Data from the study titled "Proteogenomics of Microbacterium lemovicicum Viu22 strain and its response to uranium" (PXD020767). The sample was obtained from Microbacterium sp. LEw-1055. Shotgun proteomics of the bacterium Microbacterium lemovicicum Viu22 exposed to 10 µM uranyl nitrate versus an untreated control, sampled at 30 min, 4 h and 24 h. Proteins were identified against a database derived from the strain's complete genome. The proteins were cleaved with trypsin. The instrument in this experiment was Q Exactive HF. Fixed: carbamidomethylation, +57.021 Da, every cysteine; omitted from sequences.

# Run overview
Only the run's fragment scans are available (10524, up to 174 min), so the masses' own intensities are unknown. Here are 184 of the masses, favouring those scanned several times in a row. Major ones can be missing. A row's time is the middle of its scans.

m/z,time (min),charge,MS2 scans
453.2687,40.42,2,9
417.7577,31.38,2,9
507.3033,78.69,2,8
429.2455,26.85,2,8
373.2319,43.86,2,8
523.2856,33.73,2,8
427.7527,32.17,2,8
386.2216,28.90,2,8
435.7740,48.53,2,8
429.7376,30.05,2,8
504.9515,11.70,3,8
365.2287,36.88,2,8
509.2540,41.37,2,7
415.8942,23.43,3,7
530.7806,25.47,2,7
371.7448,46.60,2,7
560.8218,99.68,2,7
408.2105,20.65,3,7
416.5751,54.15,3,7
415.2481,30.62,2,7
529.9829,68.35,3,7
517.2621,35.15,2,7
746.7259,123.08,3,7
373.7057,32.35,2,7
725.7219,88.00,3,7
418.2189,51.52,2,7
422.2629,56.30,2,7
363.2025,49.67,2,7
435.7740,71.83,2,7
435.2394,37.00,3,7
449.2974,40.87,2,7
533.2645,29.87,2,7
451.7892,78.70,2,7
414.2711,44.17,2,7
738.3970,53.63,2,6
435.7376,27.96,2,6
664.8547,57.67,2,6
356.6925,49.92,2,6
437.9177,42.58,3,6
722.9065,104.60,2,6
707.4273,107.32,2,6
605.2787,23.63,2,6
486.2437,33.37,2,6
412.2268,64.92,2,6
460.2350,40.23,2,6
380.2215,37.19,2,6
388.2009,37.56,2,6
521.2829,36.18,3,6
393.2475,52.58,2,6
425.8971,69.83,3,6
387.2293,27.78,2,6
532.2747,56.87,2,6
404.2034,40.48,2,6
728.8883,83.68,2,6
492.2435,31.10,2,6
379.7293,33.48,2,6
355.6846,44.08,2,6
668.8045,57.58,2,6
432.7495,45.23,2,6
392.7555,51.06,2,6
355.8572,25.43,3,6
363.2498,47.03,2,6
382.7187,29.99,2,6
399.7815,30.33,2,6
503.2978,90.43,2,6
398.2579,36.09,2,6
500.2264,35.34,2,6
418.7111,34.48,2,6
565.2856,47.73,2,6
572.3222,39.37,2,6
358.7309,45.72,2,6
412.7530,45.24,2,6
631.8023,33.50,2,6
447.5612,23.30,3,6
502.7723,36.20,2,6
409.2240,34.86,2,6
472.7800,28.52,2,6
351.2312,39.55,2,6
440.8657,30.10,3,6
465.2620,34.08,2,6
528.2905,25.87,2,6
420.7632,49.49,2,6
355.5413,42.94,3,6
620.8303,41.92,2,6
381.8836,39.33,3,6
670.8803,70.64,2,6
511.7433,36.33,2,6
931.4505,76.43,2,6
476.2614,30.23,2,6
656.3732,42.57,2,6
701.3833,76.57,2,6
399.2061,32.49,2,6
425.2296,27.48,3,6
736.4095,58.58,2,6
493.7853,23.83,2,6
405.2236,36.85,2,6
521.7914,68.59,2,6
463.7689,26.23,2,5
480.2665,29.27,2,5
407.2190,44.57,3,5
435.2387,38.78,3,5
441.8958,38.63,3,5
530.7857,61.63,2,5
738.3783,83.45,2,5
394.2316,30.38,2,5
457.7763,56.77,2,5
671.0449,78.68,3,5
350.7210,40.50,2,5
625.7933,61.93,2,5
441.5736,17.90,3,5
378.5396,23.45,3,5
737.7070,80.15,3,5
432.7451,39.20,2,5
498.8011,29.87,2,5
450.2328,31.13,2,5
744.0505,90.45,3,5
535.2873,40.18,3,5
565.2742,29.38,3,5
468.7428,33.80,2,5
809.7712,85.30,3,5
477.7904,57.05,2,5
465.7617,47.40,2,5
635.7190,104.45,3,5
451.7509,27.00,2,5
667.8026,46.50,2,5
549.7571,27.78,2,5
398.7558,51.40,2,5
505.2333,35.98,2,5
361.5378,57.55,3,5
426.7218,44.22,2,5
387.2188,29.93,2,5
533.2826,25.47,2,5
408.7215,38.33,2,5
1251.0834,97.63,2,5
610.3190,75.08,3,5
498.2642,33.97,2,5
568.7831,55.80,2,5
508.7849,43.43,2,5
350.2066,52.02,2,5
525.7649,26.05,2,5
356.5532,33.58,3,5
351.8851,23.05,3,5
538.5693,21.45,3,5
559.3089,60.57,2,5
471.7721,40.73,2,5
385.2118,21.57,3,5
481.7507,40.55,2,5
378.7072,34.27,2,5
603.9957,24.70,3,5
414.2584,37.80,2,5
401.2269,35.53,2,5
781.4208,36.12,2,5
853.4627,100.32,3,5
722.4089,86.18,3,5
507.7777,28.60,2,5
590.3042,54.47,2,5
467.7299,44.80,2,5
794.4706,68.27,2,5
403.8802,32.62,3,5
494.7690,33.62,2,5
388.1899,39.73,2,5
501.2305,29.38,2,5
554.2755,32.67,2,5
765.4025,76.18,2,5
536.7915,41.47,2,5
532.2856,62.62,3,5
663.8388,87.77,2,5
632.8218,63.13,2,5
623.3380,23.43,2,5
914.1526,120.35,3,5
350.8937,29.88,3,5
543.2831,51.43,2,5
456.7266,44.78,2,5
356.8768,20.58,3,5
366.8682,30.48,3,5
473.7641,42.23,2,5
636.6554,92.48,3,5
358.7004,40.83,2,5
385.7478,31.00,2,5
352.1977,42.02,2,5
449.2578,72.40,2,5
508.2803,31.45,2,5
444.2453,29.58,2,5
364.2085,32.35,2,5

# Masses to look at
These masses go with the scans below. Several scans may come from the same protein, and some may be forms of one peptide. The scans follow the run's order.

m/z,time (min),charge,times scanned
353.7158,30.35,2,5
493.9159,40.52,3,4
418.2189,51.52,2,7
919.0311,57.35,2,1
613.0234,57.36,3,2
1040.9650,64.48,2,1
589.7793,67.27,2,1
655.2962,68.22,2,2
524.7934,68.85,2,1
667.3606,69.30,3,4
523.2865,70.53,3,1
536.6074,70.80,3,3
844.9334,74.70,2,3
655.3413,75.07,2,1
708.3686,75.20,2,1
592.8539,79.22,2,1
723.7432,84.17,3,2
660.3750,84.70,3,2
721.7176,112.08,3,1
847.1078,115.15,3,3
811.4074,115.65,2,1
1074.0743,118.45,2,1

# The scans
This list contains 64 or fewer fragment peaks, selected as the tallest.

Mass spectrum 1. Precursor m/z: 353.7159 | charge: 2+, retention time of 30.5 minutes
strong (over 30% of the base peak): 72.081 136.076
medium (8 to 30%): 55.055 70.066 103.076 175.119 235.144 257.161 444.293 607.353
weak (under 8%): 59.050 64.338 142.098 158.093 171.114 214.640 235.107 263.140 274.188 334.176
Top hit: not identified

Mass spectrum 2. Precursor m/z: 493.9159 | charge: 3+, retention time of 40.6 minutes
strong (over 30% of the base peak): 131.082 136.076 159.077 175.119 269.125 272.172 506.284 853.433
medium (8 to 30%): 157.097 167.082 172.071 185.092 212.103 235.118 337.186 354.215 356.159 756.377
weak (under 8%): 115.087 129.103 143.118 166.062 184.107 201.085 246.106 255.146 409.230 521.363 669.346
Top hit: SASPNGIPSYPHPR, 0.99
Fragment assignments: 175.119 y1 +R, 272.172 y2 +P, 409.230 y3 +H, 506.284 y4 +P, 669.346 y5 +Y, 756.377 y6 +S, 853.433 y7 +P, 159.077 b2 +SA, 246.106 b3 +S, 255.146 y2-NH3, 131.082 a2, 157.097 SP-CO internal, 167.082 SP-H2O internal, 172.071 NG internal, 184.107 PN-CO internal, 185.092 SP internal, 212.103 PN internal, 235.118 PH internal, 269.125 PNG internal, 356.159 SPNG internal, 136.076 Imm-Y

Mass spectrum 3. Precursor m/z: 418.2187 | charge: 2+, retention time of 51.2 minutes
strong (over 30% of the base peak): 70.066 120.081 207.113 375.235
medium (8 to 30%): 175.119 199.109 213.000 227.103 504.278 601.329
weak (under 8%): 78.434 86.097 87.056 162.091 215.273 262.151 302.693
Top hit: SFPELSR, 0.99
Fragment assignments: 175.119 y1 +R, 262.151 y2 +S, 375.235 y3 +L, 504.278 y4 +E, 601.329 y5 +P, 207.113 a2, 199.109 PE-CO internal, 227.103 PE internal, 70.066 Imm-P, 86.097 Imm-L/I, 120.081 Imm-F

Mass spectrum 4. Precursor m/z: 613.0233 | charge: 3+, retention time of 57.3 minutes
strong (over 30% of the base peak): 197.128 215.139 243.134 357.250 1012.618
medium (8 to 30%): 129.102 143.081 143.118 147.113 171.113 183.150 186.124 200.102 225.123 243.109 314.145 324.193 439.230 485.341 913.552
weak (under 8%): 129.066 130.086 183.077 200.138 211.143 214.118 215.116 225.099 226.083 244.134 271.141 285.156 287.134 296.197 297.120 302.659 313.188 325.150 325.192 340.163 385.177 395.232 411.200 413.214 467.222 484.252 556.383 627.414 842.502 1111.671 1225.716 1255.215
Top hit: ELVAAQNVVANTAAKPIK, 0.99
Fragment assignments: 147.113 y1 +K, 357.250 y3 +PI, 485.341 y4 +K, 556.383 y5 +A, 627.414 y6 +A, 842.502 y8 +NT, 913.552 y9 +A, 1012.618 y10 +V, 1111.671 y11 +V, 1225.716 y12 +N, 243.134 b2 +EL, 129.102 y1-H2O, 130.086 y1-NH3, 225.123 b2-H2O, 324.193 b3-H2O, 395.232 b4-H2O, 215.139 a2, 143.081 AA internal, 143.118 VA-CO internal, 171.113 VA internal, 183.150 PI-CO internal, 186.124 NV-CO internal, 200.102 AQ internal, 200.138 AK internal, 211.143 PI internal, 214.118 NV internal, 243.109 QN internal, 271.141 AAQ internal, 285.156 VAN internal, 287.134 ANT internal, 313.188 NVV internal, 314.145 AQN internal, 413.214 AQNV internal

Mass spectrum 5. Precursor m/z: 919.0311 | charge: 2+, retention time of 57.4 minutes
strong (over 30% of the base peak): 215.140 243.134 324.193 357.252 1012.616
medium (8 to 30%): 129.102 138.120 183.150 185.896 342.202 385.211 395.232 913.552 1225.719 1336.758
The same neutral mass as scan 4, in a different charge state and at about the same time. Recurring here: scan 4's b2, y3, y9, y10 and y12.
Top hit: ELVAAQNVVANTAAKPIK, 0.90
Fragment assignments: 357.252 y3 +PIK, 913.552 y9, 1012.616 y10 +V, 1225.719 y12 +NV, 243.134 b2 +EL, 342.202 b3 +V, 129.102 y1-H2O, 1336.758 y13-NH3, 324.193 b3-H2O, 395.232 b4-H2O, 215.140 a2

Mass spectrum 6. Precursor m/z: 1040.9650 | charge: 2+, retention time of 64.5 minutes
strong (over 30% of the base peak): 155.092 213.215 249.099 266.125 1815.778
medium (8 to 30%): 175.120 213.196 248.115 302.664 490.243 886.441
Top hit: HQPTDESEAAEPLADWER, 0.60
Fragment assignments: 175.120 y1 +R, 490.243 y3 +WE, 886.441 y7, 266.125 b2 +HQ, 248.115 b2-H2O, 249.099 b2-NH3

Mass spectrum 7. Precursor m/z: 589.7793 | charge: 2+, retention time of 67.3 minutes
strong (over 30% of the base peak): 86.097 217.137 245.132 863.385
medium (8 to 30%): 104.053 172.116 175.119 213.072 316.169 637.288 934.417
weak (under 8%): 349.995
Top hit: MLAPEDFAER, 0.90
Fragment assignments: 175.119 y1 +R, 637.288 y5, 863.385 y7 +PE, 934.417 y8 +A, 245.132 b2 +ML, 316.169 b3 +A, 217.137 a2, 86.097 Imm-L/I, 104.053 Imm-M

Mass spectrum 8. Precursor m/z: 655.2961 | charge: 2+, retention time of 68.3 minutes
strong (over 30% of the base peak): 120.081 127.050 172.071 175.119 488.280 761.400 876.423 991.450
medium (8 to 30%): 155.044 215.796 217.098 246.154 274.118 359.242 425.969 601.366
Top hit: GNFDDCLEIAR, 0.99
Protein: Threonine synthase (NS220_16735, A0A147ET49, Microbacterium testaceum)
Fragment assignments: 175.119 y1 +R, 246.154 y2 +A, 359.242 y3 +I, 488.280 y4 +E, 601.366 y5 +L, 761.400 y6 +C, 876.423 y7 +D, 991.450 y8 +D, 172.071 b2 +GN, 155.044 b2-NH3, 120.081 Imm-F

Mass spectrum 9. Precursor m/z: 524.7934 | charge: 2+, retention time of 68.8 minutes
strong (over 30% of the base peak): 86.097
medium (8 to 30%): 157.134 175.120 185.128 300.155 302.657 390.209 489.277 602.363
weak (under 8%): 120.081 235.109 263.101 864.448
Top hit: LADFLVSQR, 0.99
Fragment assignments: 175.120 y1 +R, 390.209 y3 +SQ, 489.277 y4 +V, 602.363 y5 +L, 864.448 y7 +DF, 185.128 b2 +LA, 300.155 b3 +D, 157.134 a2, 235.109 DF-CO internal, 263.101 DF internal, 86.097 Imm-L/I, 120.081 Imm-F

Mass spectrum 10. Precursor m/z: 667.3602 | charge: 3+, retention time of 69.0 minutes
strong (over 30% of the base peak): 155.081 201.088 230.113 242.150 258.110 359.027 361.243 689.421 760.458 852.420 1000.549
Top hit: EAAEKAQAALQEAGATVTLK, 0.60
Fragment assignments: 361.243 y3 +TLK, 689.421 y7, 760.458 y8 +A, 201.088 b2 +EA, 1000.549 y10-NH3, 852.420 b9-H2O, 230.113 GAT internal, 242.150 LQ internal, 258.110 QE internal

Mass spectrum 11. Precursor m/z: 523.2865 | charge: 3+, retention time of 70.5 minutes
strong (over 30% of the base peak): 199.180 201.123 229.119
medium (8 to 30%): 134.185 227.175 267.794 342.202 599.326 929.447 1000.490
Top hit: LLDILANSEHTVSR, 0.90
Fragment assignments: 599.326 y5, 929.447 y8 +NSE, 1000.490 y9 +A, 227.175 b2 +LL, 342.202 b3 +D, 199.180 a2, 201.123 TV internal, 229.119 LD internal

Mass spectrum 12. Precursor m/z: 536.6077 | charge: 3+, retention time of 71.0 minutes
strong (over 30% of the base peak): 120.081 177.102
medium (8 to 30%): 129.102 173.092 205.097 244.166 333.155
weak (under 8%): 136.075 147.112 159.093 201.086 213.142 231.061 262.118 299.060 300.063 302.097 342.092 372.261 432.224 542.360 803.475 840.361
Top hit: GFAEDDAVFNAVKPK, 0.90
Fragment assignments: 147.112 y1 +K, 244.166 y2 +P, 372.261 y3 +K, 542.360 y5 +AV, 803.475 y7 +FN, 205.097 b2 +GF, 129.102 y1-H2O, 177.102 a2, 173.092 AE-CO internal, 201.086 AE internal, 231.061 DD internal, 262.118 FN internal, 302.097 DDA internal, 333.155 FNA internal, 432.224 AVFN internal, 120.081 Imm-F

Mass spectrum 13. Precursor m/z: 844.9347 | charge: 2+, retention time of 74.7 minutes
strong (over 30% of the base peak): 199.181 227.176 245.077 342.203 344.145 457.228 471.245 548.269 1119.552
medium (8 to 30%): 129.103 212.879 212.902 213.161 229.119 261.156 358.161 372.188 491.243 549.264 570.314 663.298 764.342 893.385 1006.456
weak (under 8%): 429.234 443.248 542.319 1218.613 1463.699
Top hit: IIDEVLIETDGTENK, 0.99
Fragment assignments: 261.156 y2 +NK, 491.243 y4 +TE, 548.269 y5 +G, 663.298 y6 +D, 764.342 y7 +T, 893.385 y8 +E, 1119.552 y10 +LI, 1218.613 y11 +V, 227.176 b2 +II, 342.203 b3 +D, 471.245 b4 +E, 570.314 b5 +V, 129.103 y1-H2O, 372.188 y3-H2O, 199.181 a2, 443.248 a4, 542.319 a5, 213.161 VL internal, 229.119 ID internal, 245.077 DE internal, 344.145 DEV internal, 358.161 IDE internal, 457.228 IDEV internal

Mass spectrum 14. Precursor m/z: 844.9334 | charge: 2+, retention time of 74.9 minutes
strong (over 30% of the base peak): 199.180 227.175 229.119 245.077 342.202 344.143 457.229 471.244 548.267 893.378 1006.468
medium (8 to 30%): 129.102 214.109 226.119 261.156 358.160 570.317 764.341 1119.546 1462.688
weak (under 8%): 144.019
Same precursor as scan 13 and at about the same time. The peaks in common include that scan's b3, b4, b5, y2, y5, y7, y8 and y10.
Top hit: IIDEVLIETDGTENK, 0.99
Fragment assignments: 261.156 y2 +NK, 548.267 y5 +GTE, 764.341 y7 +TD, 893.378 y8 +E, 1006.468 y9 +I, 1119.546 y10 +L, 1462.688 y13 +DEV, 227.175 b2 +II, 342.202 b3 +D, 471.244 b4 +E, 570.317 b5 +V, 129.102 y1-H2O, 199.180 a2, 229.119 ID internal, 245.077 DE internal, 344.143 DEV internal, 358.160 IDE internal, 457.229 IDEV internal

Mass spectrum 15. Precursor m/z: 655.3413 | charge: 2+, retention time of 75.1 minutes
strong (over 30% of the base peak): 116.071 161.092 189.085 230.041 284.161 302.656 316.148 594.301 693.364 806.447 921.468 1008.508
Top hit: STLSDLVYAQGR, 0.99
Fragment assignments: 594.301 y5, 693.364 y6 +V, 806.447 y7 +L, 921.468 y8 +D, 1008.508 y9 +S, 189.085 b2 +ST, 284.161 b3-H2O, 161.092 a2, 316.148 LSD internal

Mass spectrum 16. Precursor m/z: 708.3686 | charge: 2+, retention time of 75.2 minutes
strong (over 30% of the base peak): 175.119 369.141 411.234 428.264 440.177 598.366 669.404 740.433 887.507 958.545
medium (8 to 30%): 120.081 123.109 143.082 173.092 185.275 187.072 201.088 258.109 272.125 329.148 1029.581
Top hit: EAADAAFAAAVPGVR, 0.99
Fragment assignments: 175.119 y1 +R, 428.264 y4 +PGV, 598.366 y6 +AV, 669.404 y7 +A, 740.433 y8 +A, 887.507 y9 +F, 958.545 y10 +A, 1029.581 y11 +A, 201.088 b2 +EA, 272.125 b3 +A, 411.234 y4-NH3, 369.141 b4-H2O, 440.177 b5-H2O, 173.092 a2, 143.082 AA internal, 187.072 AD internal, 258.109 AAD internal, 329.148 AADA internal, 120.081 Imm-F

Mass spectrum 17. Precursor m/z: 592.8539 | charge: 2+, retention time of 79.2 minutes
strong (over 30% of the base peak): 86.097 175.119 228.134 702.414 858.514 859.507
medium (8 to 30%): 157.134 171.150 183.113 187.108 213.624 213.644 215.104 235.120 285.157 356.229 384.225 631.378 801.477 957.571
Top hit: AGVVGVAILTER, 0.99
Fragment assignments: 175.119 y1 +R, 631.378 y5, 702.414 y6 +A, 801.477 y7 +V, 957.571 y9 +VG, 228.134 b3 +AGV, 384.225 b5 +VG, 356.229 a5, 86.097 Imm-L/I

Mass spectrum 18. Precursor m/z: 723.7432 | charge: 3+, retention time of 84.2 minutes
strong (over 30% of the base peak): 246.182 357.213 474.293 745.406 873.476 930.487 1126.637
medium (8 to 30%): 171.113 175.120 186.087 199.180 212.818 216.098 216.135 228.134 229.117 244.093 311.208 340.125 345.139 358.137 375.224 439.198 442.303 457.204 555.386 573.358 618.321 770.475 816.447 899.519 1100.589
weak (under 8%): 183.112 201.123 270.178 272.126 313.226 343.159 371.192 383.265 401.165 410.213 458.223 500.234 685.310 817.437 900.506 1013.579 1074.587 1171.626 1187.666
Top hit: SKLILTNEVAGLGGAGDVVEVK, 0.99
Fragment assignments: 246.182 y2 +VK, 375.224 y3 +E, 474.293 y4 +V, 573.358 y5 +V, 745.406 y7 +GD, 816.447 y8 +A, 873.476 y9 +G, 930.487 y10 +G, 1100.589 y12 +GL, 1171.626 y13 +A, 216.135 b2 +SK, 442.303 b4 +LI, 555.386 b5 +L, 770.475 b7 +TN, 899.519 b8 +E, 1126.637 b11 +VAG, 357.213 y3-H2O, 311.208 b3-H2O, 171.113 VA internal, 186.087 GGA internal, 201.123 EV-CO internal, 216.098 TN internal, 228.134 VAG internal, 229.117 EV internal, 244.093 NE internal, 272.126 GDV internal, 343.159 NEV internal, 345.139 TNE internal, 371.192 GDVV internal, 458.223 LTNE internal

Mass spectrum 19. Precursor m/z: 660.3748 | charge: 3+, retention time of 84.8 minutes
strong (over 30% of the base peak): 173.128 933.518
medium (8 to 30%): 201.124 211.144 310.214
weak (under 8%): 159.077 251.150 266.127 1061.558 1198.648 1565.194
Top hit: SLGTPLVIHQPAYSILNR, 0.60
Fragment assignments: 933.518 y8, 1061.558 y9 +Q, 1198.648 y10 +H, 201.124 b2 +SL, 173.128 a2, 159.077 GT internal, 211.144 PL internal, 251.150 IH internal, 266.127 HQ internal, 310.214 PLV internal

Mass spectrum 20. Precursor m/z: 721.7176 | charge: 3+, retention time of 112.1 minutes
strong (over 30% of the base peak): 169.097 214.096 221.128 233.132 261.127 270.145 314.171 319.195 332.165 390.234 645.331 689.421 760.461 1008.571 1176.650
Top hit: M[Oxidation]LAELAVNEPATFASLVATAK, 0.90
Fragment assignments: 319.195 y3 +TAK, 390.234 y4 +A, 689.421 y7 +SLV, 760.461 y8 +A, 1008.571 y10 +TF, 1176.650 y12 +PA, 261.127 b2 +M[Oxidation]L, 332.165 b3 +A, 645.331 b6 +ELA, 233.132 a2, 169.097 PA internal, 270.145 PAT internal, 314.171 LAE internal

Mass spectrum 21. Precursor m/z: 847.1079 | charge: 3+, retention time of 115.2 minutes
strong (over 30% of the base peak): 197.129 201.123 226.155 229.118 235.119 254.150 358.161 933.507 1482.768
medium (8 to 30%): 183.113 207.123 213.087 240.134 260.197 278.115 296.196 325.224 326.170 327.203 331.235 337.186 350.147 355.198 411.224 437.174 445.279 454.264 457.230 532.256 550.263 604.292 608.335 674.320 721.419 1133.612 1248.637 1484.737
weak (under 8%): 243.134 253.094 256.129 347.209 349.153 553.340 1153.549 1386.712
Top hit: VTGPVVDIEFPHDSIPDIYNALK, 0.99
Fragment assignments: 260.197 y2 +LK, 331.235 y3 +A, 445.279 y4 +N, 608.335 y5 +Y, 721.419 y6 +I, 933.507 y8 +PD, 1133.612 y10 +SI, 1248.637 y11 +D, 1482.768 y13 +PH, 201.123 b2 +VT, 355.198 b4 +GP, 454.264 b5 +V, 553.340 b6 +V, 183.113 b2-H2O, 240.134 b3-H2O, 337.186 b4-H2O, 327.203 a4, 197.129 PV internal, 207.123 PH-CO internal, 213.087 PD internal, 229.118 DI internal, 235.119 PH internal, 243.134 IE internal, 253.094 HD internal, 254.150 GPV internal, 256.129 TGP internal, 278.115 YN internal, 296.196 PVV internal, 326.170 IPD internal, 349.153 YNA internal, 350.147 PHD internal, 358.161 DIE internal, 411.224 PVVD internal, 457.230 VDIE internal, 550.263 PHDSI internal

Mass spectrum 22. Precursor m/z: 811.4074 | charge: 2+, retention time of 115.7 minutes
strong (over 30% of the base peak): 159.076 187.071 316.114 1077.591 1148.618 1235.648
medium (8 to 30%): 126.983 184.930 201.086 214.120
Top hit: DAEASAGDYIELVLR, 0.90
Fragment assignments: 1077.591 y9, 1148.618 y10 +A, 1235.648 y11 +S, 187.071 b2 +DA, 316.114 b3 +E, 159.076 a2, 201.086 AE internal

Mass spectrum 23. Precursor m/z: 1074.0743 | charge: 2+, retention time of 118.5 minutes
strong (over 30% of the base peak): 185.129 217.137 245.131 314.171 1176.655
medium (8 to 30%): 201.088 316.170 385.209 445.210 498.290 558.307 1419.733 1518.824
Against scan 20, this peptide measures about 16.00 Da lighter. Shared peaks include scan 20's y12. Shifted by that mass: that scan's b2 to 245.131, b3 to 316.170.
Top hit: MLAELAVNEPATFASLVATAK, 0.90
Fragment assignments: 1176.655 y12, 1419.733 y14 +NE, 1518.824 y15 +V, 245.131 b2 +ML, 316.170 b3 +A, 445.210 b4 +E, 558.307 b5 +L, 217.137 a2, 185.129 LA internal, 201.088 AE internal, 314.171 LAE internal, 385.209 AELA internal

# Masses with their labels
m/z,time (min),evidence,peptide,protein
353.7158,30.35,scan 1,unassigned,-
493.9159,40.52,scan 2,SASPNGIPSYPHPR,-
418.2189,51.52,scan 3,SFPELSR,-
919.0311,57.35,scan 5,ELVAAQNVVANTAAKPIK,-
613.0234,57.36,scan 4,ELVAAQNVVANTAAKPIK,-
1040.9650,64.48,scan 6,HQPTDESEAAEPLADWER (uncertain),-
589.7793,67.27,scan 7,MLAPEDFAER,-
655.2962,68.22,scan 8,GNFDDCLEIAR,Threonine synthase (A0A147ET49)
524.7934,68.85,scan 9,LADFLVSQR,-
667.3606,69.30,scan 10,EAAEKAQAALQEAGATVTLK (uncertain),-
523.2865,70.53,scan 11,LLDILANSEHTVSR,-
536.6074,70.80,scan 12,GFAEDDAVFNAVKPK,-
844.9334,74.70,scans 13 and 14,IIDEVLIETDGTENK,-
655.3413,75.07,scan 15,STLSDLVYAQGR,-
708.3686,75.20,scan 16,EAADAAFAAAVPGVR,-
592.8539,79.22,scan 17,AGVVGVAILTER,-
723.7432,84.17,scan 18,SKLILTNEVAGLGGAGDVVEVK,-
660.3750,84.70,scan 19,SLGTPLVIHQPAYSILNR (uncertain),-
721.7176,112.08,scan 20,M[Oxidation]LAELAVNEPATFASLVATAK,-
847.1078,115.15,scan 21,VTGPVVDIEFPHDSIPDIYNALK,-
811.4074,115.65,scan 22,DAEASAGDYIELVLR,-
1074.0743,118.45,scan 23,MLAELAVNEPATFASLVATAK,-